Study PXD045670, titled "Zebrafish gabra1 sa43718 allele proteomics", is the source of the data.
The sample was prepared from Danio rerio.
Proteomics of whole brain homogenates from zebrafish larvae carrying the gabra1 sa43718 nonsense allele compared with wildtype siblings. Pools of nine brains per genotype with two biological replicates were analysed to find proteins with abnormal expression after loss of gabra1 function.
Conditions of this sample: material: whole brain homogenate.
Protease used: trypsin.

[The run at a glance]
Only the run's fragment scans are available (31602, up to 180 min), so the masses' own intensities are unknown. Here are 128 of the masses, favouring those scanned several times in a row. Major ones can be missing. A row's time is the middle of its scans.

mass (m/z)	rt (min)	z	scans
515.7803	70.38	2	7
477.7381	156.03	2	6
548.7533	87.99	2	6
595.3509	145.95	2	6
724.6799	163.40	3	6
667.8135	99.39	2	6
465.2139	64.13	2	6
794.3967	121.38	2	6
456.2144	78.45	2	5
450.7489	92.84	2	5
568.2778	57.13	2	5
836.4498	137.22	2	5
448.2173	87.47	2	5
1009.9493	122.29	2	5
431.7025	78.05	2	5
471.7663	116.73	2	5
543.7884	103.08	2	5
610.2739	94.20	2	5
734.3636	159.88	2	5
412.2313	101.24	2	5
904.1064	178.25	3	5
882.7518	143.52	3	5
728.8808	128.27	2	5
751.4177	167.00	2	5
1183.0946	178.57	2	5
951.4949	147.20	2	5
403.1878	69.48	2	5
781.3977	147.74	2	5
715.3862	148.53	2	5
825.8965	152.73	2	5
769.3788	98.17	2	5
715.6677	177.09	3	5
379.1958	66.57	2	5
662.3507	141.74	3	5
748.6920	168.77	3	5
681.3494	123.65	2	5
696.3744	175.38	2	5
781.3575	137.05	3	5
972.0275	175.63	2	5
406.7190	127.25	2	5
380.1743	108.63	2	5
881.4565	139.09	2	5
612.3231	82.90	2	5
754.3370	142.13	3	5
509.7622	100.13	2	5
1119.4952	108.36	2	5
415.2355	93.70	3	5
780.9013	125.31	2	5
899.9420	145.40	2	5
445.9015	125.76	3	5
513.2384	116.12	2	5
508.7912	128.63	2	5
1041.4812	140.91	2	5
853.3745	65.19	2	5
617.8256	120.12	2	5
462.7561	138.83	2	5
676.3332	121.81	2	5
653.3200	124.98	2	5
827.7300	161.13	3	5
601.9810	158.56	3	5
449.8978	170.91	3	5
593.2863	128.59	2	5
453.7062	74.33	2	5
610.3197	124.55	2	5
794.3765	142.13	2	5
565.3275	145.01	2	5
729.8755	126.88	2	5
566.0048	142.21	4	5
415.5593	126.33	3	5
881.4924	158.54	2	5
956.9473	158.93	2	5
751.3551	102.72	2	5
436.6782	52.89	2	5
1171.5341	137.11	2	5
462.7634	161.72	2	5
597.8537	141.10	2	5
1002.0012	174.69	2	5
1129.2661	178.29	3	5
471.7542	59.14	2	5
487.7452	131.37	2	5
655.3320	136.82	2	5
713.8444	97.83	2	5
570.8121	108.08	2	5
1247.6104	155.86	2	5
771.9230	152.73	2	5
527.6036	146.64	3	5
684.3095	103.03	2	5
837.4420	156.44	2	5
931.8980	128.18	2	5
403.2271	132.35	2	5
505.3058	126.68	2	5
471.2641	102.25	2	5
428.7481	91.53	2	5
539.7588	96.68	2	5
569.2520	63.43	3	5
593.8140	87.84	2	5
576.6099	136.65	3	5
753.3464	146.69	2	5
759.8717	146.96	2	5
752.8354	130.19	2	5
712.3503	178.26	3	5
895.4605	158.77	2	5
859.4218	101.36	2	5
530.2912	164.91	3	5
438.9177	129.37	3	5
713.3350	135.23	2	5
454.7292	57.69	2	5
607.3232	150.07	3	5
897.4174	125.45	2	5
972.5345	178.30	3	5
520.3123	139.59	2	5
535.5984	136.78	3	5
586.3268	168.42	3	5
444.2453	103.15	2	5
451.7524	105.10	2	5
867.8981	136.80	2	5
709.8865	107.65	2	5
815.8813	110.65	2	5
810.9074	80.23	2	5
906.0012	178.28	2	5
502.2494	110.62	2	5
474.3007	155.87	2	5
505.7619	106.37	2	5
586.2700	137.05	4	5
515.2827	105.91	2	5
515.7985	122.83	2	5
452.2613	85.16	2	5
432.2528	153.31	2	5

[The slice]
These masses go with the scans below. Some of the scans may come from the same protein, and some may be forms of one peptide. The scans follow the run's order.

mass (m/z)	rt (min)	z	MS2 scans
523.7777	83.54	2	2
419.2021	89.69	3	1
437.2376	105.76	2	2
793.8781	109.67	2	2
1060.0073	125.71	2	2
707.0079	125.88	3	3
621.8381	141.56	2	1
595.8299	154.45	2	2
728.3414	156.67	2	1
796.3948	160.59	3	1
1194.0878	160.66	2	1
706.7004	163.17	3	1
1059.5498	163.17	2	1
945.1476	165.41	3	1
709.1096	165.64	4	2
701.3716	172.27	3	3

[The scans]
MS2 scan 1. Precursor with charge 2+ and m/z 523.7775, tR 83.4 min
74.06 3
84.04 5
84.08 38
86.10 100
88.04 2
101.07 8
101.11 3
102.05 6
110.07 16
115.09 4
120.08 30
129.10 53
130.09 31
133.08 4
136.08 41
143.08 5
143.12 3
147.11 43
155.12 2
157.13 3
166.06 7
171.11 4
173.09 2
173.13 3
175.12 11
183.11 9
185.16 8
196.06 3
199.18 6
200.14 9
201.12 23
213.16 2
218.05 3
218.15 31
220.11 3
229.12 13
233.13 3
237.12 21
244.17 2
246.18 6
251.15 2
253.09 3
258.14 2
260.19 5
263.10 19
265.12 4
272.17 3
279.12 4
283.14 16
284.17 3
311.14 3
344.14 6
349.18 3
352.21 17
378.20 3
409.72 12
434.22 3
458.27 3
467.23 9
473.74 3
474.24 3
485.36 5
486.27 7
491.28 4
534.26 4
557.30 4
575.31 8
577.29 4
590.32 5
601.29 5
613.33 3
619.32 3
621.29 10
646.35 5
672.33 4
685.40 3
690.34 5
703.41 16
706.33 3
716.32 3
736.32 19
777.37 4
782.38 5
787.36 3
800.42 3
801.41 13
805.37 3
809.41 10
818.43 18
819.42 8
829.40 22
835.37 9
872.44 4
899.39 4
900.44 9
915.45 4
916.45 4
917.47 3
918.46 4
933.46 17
Matched peaks:
  147.11 y1
  218.15 y2
  434.22 y4
  590.32 y5
  703.41 y6
  352.21 y6^2
  818.43 y7
  409.72 y7^2
  933.46 y8
  467.23 y8^2
  229.12 b2
  344.14 b3
  613.33 b5
  829.40 b7
  900.44 b8
  129.10 y1-18
  130.09 y1-17
  200.14 y2-18
  685.40 y6-18
  800.42 y7-18
  801.41 y7-17
  915.45 y8-18
  201.12 a2
  872.44 a8
  486.27 LRSE internal
  84.04 imm. E-18
  84.08 imm. K-17
  86.10 imm. L/I
  88.04 imm. D
  101.11 imm. K
  102.05 imm. E
Call: LDDLRSEAK
Probability: 99%
Probably co-isolated: AAEAEDLSSR (2+), giving b2 143.08, y1 175.12, y3 349.18, y5 577.29, y6 706.33, y7 777.37

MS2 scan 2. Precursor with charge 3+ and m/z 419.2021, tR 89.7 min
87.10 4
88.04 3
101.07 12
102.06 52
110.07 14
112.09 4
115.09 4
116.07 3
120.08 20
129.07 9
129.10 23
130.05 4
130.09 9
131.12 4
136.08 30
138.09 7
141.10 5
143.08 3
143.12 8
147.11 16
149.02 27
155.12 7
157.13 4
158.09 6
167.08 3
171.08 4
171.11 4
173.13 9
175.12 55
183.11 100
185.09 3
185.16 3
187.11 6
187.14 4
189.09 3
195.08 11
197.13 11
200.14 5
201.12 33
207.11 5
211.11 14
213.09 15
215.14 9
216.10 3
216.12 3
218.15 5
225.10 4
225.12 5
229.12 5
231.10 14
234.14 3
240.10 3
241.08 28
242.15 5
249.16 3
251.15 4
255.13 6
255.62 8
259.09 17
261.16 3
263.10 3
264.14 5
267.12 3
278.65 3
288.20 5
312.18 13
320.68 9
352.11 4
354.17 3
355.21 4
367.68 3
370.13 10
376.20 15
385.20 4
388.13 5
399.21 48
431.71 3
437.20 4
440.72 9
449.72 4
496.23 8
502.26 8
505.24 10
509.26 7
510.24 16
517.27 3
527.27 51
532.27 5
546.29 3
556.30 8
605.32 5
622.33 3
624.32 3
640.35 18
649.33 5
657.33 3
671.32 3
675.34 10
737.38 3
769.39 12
Matched peaks:
  175.12 y1
  312.18 y2
  399.21 y3
  527.27 y4
  264.14 y4^2
  640.35 y5
  320.68 y5^2
  769.39 y6
  385.20 y6^2
  449.72 y7^2
  229.12 b2
  158.09 y1-17
  509.26 y4-18
  510.24 y4-17
  255.13 y4-18^2
  255.62 y4-17^2
  376.20 y6-18^2
  440.72 y7-18^2
  505.24 y8-18^2
  211.11 b2-18
  102.06 a1
  201.12 a2
  216.10 QS internal
  225.10 SH internal
  231.10 EE-28 internal
  241.08 EE-18 internal
  242.15 IQ internal
  259.09 EE internal
  370.13 EEE-18 internal
  388.13 EEE internal
  101.07 imm. Q
  110.07 imm. H
  112.09 imm. R-17
Call: EVEEEIQSHR
Probability: 99%

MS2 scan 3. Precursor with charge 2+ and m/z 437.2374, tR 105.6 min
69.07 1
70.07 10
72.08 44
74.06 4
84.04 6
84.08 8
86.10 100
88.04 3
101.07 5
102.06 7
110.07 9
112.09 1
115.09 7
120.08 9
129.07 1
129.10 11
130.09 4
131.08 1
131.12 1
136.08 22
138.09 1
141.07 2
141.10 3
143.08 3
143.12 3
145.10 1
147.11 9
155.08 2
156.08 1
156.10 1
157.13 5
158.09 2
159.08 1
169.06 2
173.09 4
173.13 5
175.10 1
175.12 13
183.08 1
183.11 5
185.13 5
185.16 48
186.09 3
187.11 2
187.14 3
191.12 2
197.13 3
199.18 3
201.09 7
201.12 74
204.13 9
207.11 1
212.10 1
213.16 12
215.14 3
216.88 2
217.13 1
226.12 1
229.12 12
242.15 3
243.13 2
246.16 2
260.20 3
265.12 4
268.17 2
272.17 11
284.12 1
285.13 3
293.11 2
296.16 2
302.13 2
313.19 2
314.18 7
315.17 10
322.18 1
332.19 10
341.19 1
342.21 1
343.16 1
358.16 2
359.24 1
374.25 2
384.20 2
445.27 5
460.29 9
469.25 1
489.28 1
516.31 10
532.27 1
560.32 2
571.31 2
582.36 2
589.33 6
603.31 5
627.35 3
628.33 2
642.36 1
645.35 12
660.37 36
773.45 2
Matched peaks:
  147.11 y1
  204.13 y2
  332.19 y3
  445.27 y4
  516.31 y5
  645.35 y6
  229.12 b2
  358.16 b3
  129.10 y1-18
  130.09 y1-17
  187.11 y2-17
  314.18 y3-18
  315.17 y3-17
  627.35 y6-18
  628.33 y6-17
  88.04 a1
  201.12 a2
  313.19 AIQ internal
  84.04 imm. E-18
  84.08 imm. K-17
  86.10 imm. L/I
  101.07 imm. Q
  102.06 imm. E
Call: DLEAIQGK
Probability: 99%

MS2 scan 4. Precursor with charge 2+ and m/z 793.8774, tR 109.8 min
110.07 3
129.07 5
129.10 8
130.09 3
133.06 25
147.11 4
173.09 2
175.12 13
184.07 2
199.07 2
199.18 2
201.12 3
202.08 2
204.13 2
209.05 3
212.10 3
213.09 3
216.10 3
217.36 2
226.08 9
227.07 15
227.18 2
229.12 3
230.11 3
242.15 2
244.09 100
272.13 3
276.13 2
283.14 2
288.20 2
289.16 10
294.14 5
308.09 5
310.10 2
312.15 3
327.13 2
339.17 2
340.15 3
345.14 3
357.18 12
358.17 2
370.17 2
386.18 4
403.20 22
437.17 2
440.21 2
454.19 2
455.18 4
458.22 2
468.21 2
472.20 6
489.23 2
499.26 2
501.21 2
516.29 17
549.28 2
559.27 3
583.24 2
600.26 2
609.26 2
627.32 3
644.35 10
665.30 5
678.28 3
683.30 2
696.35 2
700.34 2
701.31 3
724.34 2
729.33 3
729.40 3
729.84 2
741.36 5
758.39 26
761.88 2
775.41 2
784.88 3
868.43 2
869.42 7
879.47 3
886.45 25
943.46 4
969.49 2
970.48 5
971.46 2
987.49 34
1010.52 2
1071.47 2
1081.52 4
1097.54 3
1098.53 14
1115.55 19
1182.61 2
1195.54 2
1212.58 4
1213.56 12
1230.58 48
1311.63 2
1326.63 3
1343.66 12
Matched peaks:
  175.12 y1
  289.16 y2
  403.20 y3
  516.29 y4
  644.35 y5
  758.39 y6
  886.45 y7
  987.49 y8
  1115.55 y9
  1230.58 y10
  1343.66 y11
  244.09 b2
  357.18 b3
  472.20 b4
  600.26 b5
  701.31 b6
  1071.47 b9
  272.13 y2-17
  386.18 y3-17
  499.26 y4-17
  627.32 y5-17
  741.36 y6-17
  869.42 y7-17
  1097.54 y9-18
  1098.53 y9-17
  549.28 y9-18^2
  1212.58 y10-18
  1213.56 y10-17
  1326.63 y11-17
  226.08 b2-18
  227.07 b2-17
  339.17 b3-18
  340.15 b3-17
  454.19 b4-18
  455.18 b4-17
  683.30 b6-18
  216.10 a2
  784.88 parent-18^2
  201.12 ID-28 internal
  212.10 QT-18 internal
  229.12 ID internal
  230.11 QT internal
  242.15 QI internal
  327.13 DQT-18 internal
  345.14 DQT internal
  458.22 IDQT internal
Call: DQIDQTQNQLNNR
Probability: 99%

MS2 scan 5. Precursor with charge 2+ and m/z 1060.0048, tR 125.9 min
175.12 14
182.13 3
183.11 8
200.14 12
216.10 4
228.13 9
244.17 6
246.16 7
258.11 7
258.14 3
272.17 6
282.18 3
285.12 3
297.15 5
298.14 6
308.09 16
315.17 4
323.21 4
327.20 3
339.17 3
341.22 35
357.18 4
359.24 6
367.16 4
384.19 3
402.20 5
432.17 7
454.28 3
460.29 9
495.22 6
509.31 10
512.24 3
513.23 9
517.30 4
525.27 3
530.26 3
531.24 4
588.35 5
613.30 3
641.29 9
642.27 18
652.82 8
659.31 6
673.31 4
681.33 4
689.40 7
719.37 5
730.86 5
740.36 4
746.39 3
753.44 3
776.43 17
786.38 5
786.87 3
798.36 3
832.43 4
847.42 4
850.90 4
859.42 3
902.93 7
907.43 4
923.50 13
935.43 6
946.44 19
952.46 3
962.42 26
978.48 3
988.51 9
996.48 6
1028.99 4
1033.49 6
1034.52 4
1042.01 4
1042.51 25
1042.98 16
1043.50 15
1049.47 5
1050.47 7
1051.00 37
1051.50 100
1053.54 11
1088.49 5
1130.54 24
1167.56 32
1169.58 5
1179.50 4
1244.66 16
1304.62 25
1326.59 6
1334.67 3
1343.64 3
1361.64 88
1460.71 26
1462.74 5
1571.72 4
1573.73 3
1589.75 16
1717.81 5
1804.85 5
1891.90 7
Matched peaks:
  175.12 y1
  246.16 y2
  359.24 y3
  460.29 y4
  588.35 y5
  689.40 y6
  776.43 y7
  923.50 y8
  1167.56 y10
  1304.62 y11
  652.82 y11^2
  1361.64 y12
  681.33 y12^2
  1460.71 y13
  730.86 y13^2
  1589.75 y14
  1717.81 y15
  859.42 y15^2
  1804.85 y16
  902.93 y16^2
  1891.90 y17
  946.44 y17^2
  228.13 b2
  315.17 b3
  402.20 b4
  530.26 b5
  659.31 b6
  952.46 b9
  1034.52 y9-18
  1343.64 y12-18
  786.38 y14-18^2
  786.87 y14-17^2
  850.90 y15-17^2
  297.15 b3-18
  298.14 b3-17
  384.19 b4-18
  512.24 b5-18
  513.23 b5-17
  641.29 b6-18
  642.27 b6-17
  740.36 b7-18
  798.36 b8-17
  935.43 b9-17
  1049.47 b10-18
  1179.50 b11-17
  200.14 a2
  1051.00 parent-18^2
  1051.50 parent-17^2
  216.10 SQ internal
  258.11 QE internal
  339.17 QEV-18 internal
  357.18 QEV internal
  432.17 SSQE internal
Call: QVSSQEVGHDEFSTQTLAR
Probability: 99%

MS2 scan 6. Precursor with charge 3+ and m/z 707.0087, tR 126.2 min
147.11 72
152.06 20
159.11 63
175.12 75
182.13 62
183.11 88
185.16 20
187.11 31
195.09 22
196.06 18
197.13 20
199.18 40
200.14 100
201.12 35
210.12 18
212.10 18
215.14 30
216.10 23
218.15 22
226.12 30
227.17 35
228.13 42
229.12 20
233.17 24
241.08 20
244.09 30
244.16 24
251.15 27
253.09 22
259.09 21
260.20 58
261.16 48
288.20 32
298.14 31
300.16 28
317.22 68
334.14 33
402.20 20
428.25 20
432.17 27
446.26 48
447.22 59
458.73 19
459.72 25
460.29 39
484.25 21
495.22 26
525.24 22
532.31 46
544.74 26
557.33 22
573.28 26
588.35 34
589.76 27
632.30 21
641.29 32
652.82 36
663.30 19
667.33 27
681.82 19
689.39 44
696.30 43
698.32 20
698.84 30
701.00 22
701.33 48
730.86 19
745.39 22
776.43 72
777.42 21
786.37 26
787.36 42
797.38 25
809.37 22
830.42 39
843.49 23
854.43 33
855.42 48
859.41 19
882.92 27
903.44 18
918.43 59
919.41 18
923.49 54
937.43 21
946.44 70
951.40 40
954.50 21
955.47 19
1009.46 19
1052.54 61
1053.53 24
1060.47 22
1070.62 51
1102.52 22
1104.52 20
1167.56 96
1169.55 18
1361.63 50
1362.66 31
The same neutral mass as scan 5, in a different charge state and at about the same time. The peaks in common include that scan's y7, y8, y10, y11^2, y12, y13^2, y15^2 and y17^2.
Matched peaks:
  175.12 y1
  460.29 y4
  588.35 y5
  689.39 y6
  776.43 y7
  923.49 y8
  1052.54 y9
  1167.56 y10
  652.82 y11^2
  1361.63 y12
  730.86 y13^2
  859.41 y15^2
  946.44 y17^2
  228.13 b2
  402.20 b4
  937.43 b17^2
  786.37 y14-18^2
  210.12 b2-18
  298.14 b3-17
  641.29 b6-18
  797.38 b8-18
  525.24 b10-18^2
  589.76 b11-18^2
  663.30 b12-18^2
  200.14 a2
  701.00 parent-18^3
  701.33 parent-17^3
  432.17 SSQE internal
Call: QVSSQEVGHDEFSTQTLAR
Probability: 99%

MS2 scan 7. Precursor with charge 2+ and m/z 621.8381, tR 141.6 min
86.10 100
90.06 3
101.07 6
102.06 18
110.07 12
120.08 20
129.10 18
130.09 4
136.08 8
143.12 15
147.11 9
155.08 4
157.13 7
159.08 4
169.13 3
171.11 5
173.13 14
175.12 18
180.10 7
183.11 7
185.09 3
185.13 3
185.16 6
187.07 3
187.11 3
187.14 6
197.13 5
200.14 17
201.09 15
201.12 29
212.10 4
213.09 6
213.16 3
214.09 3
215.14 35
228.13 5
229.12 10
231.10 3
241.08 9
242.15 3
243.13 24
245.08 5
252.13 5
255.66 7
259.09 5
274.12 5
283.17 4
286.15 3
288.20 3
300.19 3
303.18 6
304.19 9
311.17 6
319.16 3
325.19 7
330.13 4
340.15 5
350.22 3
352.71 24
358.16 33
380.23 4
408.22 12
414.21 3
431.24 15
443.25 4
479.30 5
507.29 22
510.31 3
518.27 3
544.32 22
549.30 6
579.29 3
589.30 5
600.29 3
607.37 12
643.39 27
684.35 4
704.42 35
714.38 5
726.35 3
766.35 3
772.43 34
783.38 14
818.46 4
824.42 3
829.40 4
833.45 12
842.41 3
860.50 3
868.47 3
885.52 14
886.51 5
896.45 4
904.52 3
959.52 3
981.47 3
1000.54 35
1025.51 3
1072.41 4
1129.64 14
Matched peaks:
  175.12 y1
  303.18 y2
  431.24 y3
  544.32 y4
  643.39 y5
  772.43 y6
  885.52 y7
  1000.54 y8
  243.13 b2
  358.16 b3
  600.29 b5
  286.15 y2-17
  414.21 y3-17
  340.15 b3-18
  215.14 a2
  86.10 imm. L/I
  101.07 imm. Q
  102.06 imm. E
Call: LEDLEVIQQR
Probability: 99%

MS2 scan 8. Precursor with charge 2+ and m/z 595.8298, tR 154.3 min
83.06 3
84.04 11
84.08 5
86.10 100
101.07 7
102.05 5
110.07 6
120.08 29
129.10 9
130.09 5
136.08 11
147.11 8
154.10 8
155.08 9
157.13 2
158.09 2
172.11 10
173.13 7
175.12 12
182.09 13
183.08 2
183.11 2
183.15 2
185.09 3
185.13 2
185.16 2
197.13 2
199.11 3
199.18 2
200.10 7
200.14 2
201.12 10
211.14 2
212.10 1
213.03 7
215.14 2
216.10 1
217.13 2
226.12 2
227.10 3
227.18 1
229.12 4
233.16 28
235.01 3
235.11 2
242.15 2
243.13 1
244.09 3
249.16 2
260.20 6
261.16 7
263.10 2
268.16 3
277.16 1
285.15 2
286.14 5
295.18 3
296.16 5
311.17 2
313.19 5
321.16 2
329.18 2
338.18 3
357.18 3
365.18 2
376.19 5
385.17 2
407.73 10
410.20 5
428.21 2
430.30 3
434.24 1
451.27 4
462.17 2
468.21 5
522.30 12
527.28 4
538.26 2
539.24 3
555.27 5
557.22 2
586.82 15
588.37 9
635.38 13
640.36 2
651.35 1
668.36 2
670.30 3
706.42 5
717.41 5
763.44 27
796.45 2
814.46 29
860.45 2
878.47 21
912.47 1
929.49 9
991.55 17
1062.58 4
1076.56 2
Matched peaks:
  175.12 y1
  338.18 y2
  451.27 y3
  522.30 y4
  635.38 y5
  706.42 y6
  763.44 y7
  878.47 y8
  991.55 y9
  1062.58 y10
  200.10 b2
  313.19 b3
  428.21 b4
  158.09 y1-17
  321.16 y2-17
  434.24 y3-17
  860.45 y8-18
  182.09 b2-18
  183.08 b2-17
  295.18 b3-18
  296.16 b3-17
  410.20 b4-18
  468.21 b5-17
  538.26 b6-18
  539.24 b6-17
  651.35 b7-18
  101.07 a1
  172.11 a2
  586.82 parent-18^2
  157.13 AL-28 internal
  185.13 AL internal
  201.12 LD-28 internal
  229.12 LD internal
  242.15 GAL internal
  244.09 DGA internal
  249.16 LY-28 internal
  277.16 LY internal
  286.14 LDG internal
  357.18 ALDG internal
  84.04 imm. Q-17
  86.10 imm. L/I
  136.08 imm. Y
Call: QALDGALALYR
Probability: 99%
Probably co-isolated: IFDPEGTGILK (2+), giving y1 147.11, y2 260.20, b2 261.16, b3 376.19, y4 430.30, y6 588.37, y7 717.41, y8 814.46, y9 929.49, y10 1076.56

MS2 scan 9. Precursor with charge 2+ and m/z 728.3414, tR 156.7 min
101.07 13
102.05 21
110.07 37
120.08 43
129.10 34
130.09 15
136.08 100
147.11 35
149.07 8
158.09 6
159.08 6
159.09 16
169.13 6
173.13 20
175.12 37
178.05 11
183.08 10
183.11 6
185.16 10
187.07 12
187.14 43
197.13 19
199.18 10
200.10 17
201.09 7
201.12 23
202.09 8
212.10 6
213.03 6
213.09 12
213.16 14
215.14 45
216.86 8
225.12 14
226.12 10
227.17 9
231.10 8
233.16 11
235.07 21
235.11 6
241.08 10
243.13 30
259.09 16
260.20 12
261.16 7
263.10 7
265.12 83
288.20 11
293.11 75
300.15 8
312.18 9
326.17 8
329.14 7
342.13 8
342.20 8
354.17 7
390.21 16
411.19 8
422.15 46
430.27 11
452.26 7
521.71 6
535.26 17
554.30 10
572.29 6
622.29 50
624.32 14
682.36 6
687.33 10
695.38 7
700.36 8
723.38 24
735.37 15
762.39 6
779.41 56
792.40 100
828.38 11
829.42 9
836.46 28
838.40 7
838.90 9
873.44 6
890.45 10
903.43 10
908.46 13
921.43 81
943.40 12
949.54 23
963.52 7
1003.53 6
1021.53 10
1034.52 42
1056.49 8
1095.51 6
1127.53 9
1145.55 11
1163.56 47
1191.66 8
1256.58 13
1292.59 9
Matched peaks:
  175.12 y1
  535.26 y4
  622.29 y5
  735.37 y6
  792.40 y7
  1034.52 y9
  1163.56 y10
  293.11 b2
  422.15 b3
  158.09 y1-17
  903.43 y8-18
  1145.55 y10-18
  265.12 a2
  300.15 LEG internal
  102.05 imm. E
  136.08 imm. Y
  159.09 imm. W
Call: YEELEGLSSSWR
Probability: 99%

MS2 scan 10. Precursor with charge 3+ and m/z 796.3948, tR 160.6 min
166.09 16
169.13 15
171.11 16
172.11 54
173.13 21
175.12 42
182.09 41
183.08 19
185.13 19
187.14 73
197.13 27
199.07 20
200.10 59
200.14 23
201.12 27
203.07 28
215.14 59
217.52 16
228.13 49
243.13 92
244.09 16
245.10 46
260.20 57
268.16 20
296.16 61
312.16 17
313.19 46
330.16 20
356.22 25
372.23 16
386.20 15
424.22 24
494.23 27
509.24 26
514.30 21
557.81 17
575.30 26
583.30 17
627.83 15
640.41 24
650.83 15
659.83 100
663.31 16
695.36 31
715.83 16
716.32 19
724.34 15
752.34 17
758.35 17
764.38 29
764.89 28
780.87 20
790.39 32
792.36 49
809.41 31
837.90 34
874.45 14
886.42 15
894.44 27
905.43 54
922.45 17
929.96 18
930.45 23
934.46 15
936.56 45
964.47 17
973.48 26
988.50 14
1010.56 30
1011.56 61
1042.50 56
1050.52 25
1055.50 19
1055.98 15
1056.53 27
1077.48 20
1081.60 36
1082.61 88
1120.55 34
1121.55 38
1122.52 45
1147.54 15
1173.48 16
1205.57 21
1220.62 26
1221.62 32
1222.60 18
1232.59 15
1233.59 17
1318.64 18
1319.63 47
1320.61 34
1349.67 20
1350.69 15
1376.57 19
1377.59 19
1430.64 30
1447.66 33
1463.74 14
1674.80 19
Matched peaks:
  260.20 y2
  663.31 y5
  792.36 y6
  905.43 y7
  1042.50 y8
  1205.57 y9
  1447.66 y11
  724.34 y11^2
  780.87 y12^2
  1674.80 y13
  837.90 y13^2
  894.44 y14^2
  929.96 y15^2
  973.48 y16^2
  200.10 b2
  313.19 b3
  1430.64 y11-17
  715.83 y11-17^2
  964.47 y16-18^2
  1121.55 y19-17^2
  182.09 b2-18
  183.08 b2-17
  296.16 b3-17
  424.22 b4-18
  809.41 b8-18
  1055.50 b18-18^2
  1055.98 b18-17^2
  172.11 a2
  790.39 parent-18^3
  312.16 LES-18 internal
  330.16 LES internal
  386.20 SALN internal
  716.32 y11-17^2 isotope
Call: QALESALNIQNYHLEC[Carbamidomethyl]NEIK
Probability: 99%

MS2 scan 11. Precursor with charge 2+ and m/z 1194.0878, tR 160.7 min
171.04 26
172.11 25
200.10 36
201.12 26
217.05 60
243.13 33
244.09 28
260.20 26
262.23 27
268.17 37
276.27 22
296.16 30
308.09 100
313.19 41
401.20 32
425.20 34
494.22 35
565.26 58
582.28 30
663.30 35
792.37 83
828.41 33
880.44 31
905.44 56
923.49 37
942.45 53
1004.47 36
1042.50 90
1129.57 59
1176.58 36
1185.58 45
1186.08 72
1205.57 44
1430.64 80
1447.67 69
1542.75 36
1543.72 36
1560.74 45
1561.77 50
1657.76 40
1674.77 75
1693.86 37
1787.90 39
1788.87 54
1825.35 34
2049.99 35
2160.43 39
The same neutral mass as scan 10, at another charge and at about the same time. Recurring here: that scan's y2, y5, y6, y7, y8, y9, y11 and y13.
Matched peaks:
  260.20 y2
  663.30 y5
  792.37 y6
  905.44 y7
  1042.50 y8
  1205.57 y9
  1447.67 y11
  1560.74 y12
  1674.77 y13
  1787.90 y14
  200.10 b2
  313.19 b3
  1430.64 y11-17
  1542.75 y12-18
  1543.72 y12-17
  1657.76 y13-17
  296.16 b3-17
  425.20 b4-17
  582.28 b6-18
  923.49 b9-17
  172.11 a2
  1185.58 parent-17^2
  243.13 LE internal
  244.09 NE internal
  401.20 ALES internal
  1186.08 parent-17^2 isotope
Call: QALESALNIQNYHLEC[Carbamidomethyl]NEIK
Probability: 99%

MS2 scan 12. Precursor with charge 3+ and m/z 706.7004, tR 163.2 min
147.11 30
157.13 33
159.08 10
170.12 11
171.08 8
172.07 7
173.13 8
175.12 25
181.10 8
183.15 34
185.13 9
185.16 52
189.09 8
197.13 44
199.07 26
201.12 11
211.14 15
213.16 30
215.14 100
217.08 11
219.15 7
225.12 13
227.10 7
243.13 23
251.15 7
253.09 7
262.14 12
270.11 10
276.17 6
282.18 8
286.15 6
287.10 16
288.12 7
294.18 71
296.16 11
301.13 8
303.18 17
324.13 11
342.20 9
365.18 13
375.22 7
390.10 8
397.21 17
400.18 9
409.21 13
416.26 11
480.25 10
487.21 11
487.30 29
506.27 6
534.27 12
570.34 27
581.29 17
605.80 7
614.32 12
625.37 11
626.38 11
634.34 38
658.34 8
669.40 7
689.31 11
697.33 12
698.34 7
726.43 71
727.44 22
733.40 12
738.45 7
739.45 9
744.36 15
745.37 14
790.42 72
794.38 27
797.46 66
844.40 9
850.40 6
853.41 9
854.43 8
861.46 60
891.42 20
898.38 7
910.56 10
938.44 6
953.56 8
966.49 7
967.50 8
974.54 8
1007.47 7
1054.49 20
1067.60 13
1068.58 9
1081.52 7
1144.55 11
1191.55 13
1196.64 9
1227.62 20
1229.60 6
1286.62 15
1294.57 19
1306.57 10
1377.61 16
Matched peaks:
  175.12 y1
  303.18 y2
  416.26 y3
  487.30 y4
  634.34 y5
  733.40 y6
  790.42 y7
  861.46 y8
  974.54 y9
  213.16 b2
  342.20 b3
  658.34 b6
  745.37 b7
  1144.55 b11
  286.15 y2-17
  570.34 y5-64
  669.40 y6-64
  726.43 y7-64
  797.46 y8-64
  1196.64 y12-64
  185.16 a2
  287.10 GND internal
  400.18 LGND internal
Call: VIESTQSLGNDLAGVM[Oxidation]ALQR
Probability: 99%
Probably co-isolated: EIASEPIADHYFYTADFK (3+), giving y1 147.11, b2 243.13, y2 294.18, y3 409.21, y4 480.25, y5 581.29, y6 744.36, y7 891.42, y8 1054.49, y9 1191.55, y10 1306.57, y11 1377.61

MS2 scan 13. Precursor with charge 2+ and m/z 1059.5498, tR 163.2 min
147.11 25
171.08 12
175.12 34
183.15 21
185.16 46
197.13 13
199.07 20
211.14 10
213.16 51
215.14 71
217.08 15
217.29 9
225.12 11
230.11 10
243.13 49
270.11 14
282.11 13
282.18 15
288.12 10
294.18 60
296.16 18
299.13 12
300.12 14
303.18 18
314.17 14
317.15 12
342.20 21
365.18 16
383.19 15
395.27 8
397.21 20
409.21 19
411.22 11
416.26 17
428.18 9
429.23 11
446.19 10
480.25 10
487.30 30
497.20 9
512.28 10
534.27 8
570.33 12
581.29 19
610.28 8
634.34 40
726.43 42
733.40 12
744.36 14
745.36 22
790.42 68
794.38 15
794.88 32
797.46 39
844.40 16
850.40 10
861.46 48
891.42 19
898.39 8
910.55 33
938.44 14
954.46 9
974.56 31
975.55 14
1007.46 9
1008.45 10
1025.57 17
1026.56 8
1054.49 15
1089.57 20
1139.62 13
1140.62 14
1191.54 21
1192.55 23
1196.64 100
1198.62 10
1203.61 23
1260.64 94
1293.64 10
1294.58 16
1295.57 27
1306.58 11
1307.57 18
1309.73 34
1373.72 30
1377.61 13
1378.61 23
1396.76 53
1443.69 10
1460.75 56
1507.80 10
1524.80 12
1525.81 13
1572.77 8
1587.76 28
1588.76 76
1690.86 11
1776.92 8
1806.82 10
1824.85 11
The same neutral mass as scan 12, in a different charge state and at about the same time. Shared peaks include scan 12's y2, y3, y4, y5, y6, y7, y8 and y9.
Matched peaks:
  175.12 y1
  303.18 y2
  416.26 y3
  487.30 y4
  634.34 y5
  733.40 y6
  790.42 y7
  861.46 y8
  974.56 y9
  1089.57 y10
  1203.61 y11
  1260.64 y12
  1373.72 y13
  1460.75 y14
  1776.92 y17
  213.16 b2
  342.20 b3
  429.23 b4
  745.36 b7
  570.33 y5-64
  726.43 y7-64
  797.46 y8-64
  910.55 y9-64
  1025.57 y10-64
  1139.62 y11-64
  1196.64 y12-64
  1309.73 y13-64
  1396.76 y14-64
  1524.80 y15-64
  411.22 b4-18
  512.28 b5-18
  185.16 a2
  299.13 STQ-18 internal
  317.15 STQ internal
  446.19 ESTQ internal
  1140.62 y11-64 isotope
  1525.81 y15-64 isotope
Call: VIESTQSLGNDLAGVM[Oxidation]ALQR
Probability: 99%
Probably co-isolated: EIASEPIADHYFYTADFK (2+), giving y1 147.11, b2 243.13, y2 294.18, b3 314.17, y3 409.21, y4 480.25, y5 581.29, y6 744.36, y7 891.42, y8 1054.49, y9 1191.54, y10 1306.58, y11 1377.61

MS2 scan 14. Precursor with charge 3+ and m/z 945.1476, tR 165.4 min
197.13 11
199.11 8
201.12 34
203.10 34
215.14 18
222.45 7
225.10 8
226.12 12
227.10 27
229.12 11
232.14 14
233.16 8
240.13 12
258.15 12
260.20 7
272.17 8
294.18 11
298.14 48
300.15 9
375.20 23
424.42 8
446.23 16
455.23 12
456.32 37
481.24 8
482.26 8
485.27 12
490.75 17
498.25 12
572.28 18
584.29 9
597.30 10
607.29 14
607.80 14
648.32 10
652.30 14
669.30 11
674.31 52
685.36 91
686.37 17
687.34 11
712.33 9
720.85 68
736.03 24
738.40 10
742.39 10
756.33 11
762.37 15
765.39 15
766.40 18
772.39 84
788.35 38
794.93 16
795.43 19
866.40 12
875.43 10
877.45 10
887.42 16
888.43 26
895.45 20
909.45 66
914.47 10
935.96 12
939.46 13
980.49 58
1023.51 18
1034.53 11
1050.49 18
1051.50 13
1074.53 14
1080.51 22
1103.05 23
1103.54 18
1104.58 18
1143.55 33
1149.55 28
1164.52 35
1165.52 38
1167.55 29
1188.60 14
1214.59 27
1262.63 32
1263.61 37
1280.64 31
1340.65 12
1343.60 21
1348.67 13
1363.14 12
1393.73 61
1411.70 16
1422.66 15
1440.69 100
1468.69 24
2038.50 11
Matched peaks:
  232.14 y2
  685.36 y6
  772.39 y7
  909.45 y8
  455.23 y8^2
  980.49 y9
  490.75 y9^2
  1143.55 y10
  572.28 y10^2
  1214.59 y11
  607.80 y11^2
  1440.69 y13
  720.85 y13^2
  877.45 y16^2
  1103.05 y20^2
  201.12 b2
  766.40 b7
  895.45 b8
  1023.51 b9
  1080.51 b10
  1167.55 b11
  584.29 b11^2
  1280.64 b12
  1393.73 b13
  446.23 y8-18^2
  1422.66 y13-18
  712.33 y13-17^2
  498.25 b5-18
  1149.55 b11-18
  1262.63 b12-18
  1263.61 b12-17
  939.46 parent-17^3
  199.11 PE-28 internal
  225.10 HS internal
  226.12 PQ internal
  227.10 PE internal
  229.12 ID internal
  240.13 GSL-18 internal
  258.15 GSL internal
  298.14 PEA internal
  669.30 PEAYAH internal
Call: SLIDSLHEQGSLLPEAYAHSPQVEGR
Probability: 90%

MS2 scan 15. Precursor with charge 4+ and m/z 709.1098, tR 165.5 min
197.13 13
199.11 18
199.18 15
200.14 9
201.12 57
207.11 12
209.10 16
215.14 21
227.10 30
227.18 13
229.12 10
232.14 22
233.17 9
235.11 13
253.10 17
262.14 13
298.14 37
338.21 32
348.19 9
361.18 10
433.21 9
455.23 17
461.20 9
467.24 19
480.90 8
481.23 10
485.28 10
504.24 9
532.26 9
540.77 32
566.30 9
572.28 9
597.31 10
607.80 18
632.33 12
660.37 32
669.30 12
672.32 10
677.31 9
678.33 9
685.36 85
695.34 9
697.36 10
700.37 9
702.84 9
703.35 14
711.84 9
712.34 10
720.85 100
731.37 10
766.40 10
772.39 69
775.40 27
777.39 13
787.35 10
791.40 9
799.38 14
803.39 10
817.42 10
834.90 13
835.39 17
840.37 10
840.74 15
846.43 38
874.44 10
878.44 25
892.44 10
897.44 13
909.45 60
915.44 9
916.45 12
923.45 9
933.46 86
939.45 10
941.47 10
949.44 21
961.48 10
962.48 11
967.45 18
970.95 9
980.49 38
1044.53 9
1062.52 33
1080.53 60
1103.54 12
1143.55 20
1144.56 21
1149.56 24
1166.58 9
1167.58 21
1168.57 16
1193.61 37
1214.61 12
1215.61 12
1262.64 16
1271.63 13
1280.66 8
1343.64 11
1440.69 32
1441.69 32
The same neutral mass as scan 14, at another charge and at about the same time. Shared peaks include that scan's y8, y8^2, y9, y10, y10^2, y11^2, y13 and y13^2.
Matched peaks:
  232.14 y2
  361.18 y3
  685.36 y6
  772.39 y7
  909.45 y8
  455.23 y8^2
  980.49 y9
  1143.55 y10
  572.28 y10^2
  607.80 y11^2
  1343.64 y12
  672.32 y12^2
  1440.69 y13
  720.85 y13^2
  480.90 y13^3
  777.39 y14^2
  840.74 y23^3
  878.44 y24^3
  201.12 b2
  766.40 b7
  1080.53 b10
  540.77 b10^2
  962.48 y9-18
  711.84 y13-18^2
  897.44 y17-17^2
  1062.52 b10-18
  532.26 b10-17^2
  1149.56 b11-18
  1262.64 b12-18
  199.11 PE-28 internal
  199.18 LI-28 internal
  207.11 AY-28 internal
  209.10 AH internal
  227.10 PE internal
  227.18 LI internal
  229.12 ID internal
  235.11 AY internal
  298.14 PEA internal
  461.20 PEAY internal
  669.30 PEAYAH internal
  481.23 y13^3 isotope
  712.34 y13-18^2 isotope
  1144.56 y10 isotope
  1441.69 y13 isotope
Call: SLIDSLHEQGSLLPEAYAHSPQVEGR
Probability: 99%

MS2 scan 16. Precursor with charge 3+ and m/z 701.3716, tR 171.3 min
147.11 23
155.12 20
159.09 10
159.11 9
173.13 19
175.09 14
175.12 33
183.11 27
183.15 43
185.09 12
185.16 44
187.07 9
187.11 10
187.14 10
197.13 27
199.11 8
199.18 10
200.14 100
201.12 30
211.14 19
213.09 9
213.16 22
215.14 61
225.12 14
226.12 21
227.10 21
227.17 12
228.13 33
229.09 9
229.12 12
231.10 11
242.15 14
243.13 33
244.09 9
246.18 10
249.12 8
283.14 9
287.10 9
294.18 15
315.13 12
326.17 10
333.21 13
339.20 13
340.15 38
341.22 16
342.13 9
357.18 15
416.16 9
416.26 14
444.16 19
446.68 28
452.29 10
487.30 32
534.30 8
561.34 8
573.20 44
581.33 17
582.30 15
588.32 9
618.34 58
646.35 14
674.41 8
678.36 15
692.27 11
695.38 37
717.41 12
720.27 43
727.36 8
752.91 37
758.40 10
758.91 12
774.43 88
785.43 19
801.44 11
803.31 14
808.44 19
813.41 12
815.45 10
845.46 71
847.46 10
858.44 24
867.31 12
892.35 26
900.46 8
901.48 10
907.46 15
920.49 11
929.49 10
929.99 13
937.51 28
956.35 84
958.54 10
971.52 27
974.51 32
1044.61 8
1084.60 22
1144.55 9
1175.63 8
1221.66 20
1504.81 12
Relative to scan 12, this peptide measures about 15.99 Da lighter. The peaks in common include that scan's b2, b11, y1, y3 and y4. Moved by the same mass: that scan's y5 to 618.34, y6 to 717.41, y7 to 774.43, y8 to 845.46, y9 to 958.54.
Matched peaks:
  175.12 y1
  416.26 y3
  487.30 y4
  618.34 y5
  717.41 y6
  774.43 y7
  845.46 y8
  958.54 y9
  213.16 b2
  1144.55 b11
  727.36 b7-18
  185.16 a2
  228.13 AGV internal
  242.15 LAG internal
  287.10 GND internal
  341.22 LAGV internal
  357.18 DLAG internal
Call: VIESTQSLGNDLAGVMALQR
Probability: 99%

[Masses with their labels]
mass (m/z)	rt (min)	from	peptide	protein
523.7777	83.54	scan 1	LDDLRSEAK	sptbn2
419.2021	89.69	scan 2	EVEEEIQSHR	sptbn2
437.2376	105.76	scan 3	DLEAIQGK	sptbn2
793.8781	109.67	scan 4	DQIDQTQNQLNNR	sptbn2
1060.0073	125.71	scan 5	QVSSQEVGHDEFSTQTLAR	sptbn2
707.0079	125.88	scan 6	QVSSQEVGHDEFSTQTLAR	sptbn2
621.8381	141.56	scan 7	LEDLEVIQQR	sptbn2
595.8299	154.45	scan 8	QALDGALALYR	sptbn2
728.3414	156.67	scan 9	YEELEGLSSSWR	sptbn2
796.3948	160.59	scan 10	QALESALNIQNYHLEC[Carbamidomethyl]NEIK	sptbn2
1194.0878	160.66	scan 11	QALESALNIQNYHLEC[Carbamidomethyl]NEIK	sptbn2
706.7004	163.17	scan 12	VIESTQSLGNDLAGVM[Oxidation]ALQR	sptbn2
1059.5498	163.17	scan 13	VIESTQSLGNDLAGVM[Oxidation]ALQR	sptbn2
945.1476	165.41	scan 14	SLIDSLHEQGSLLPEAYAHSPQVEGR	sptbn2
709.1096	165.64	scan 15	SLIDSLHEQGSLLPEAYAHSPQVEGR	sptbn2
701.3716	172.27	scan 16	VIESTQSLGNDLAGVMALQR	sptbn2

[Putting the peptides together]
- Scans 1, 2, 3, 4, 5, 6, 7, 8, 9, 10, 11, 12, 13, 14, 15 and 16: 11 peptides of Spectrin beta chain (sptbn2, F1QXB0). These scans cover residues 805-823, 827-862, 870-892, 920-929, 963-975, 988-1007, 1016-1035 and 1043-1059 of its 2391 residues.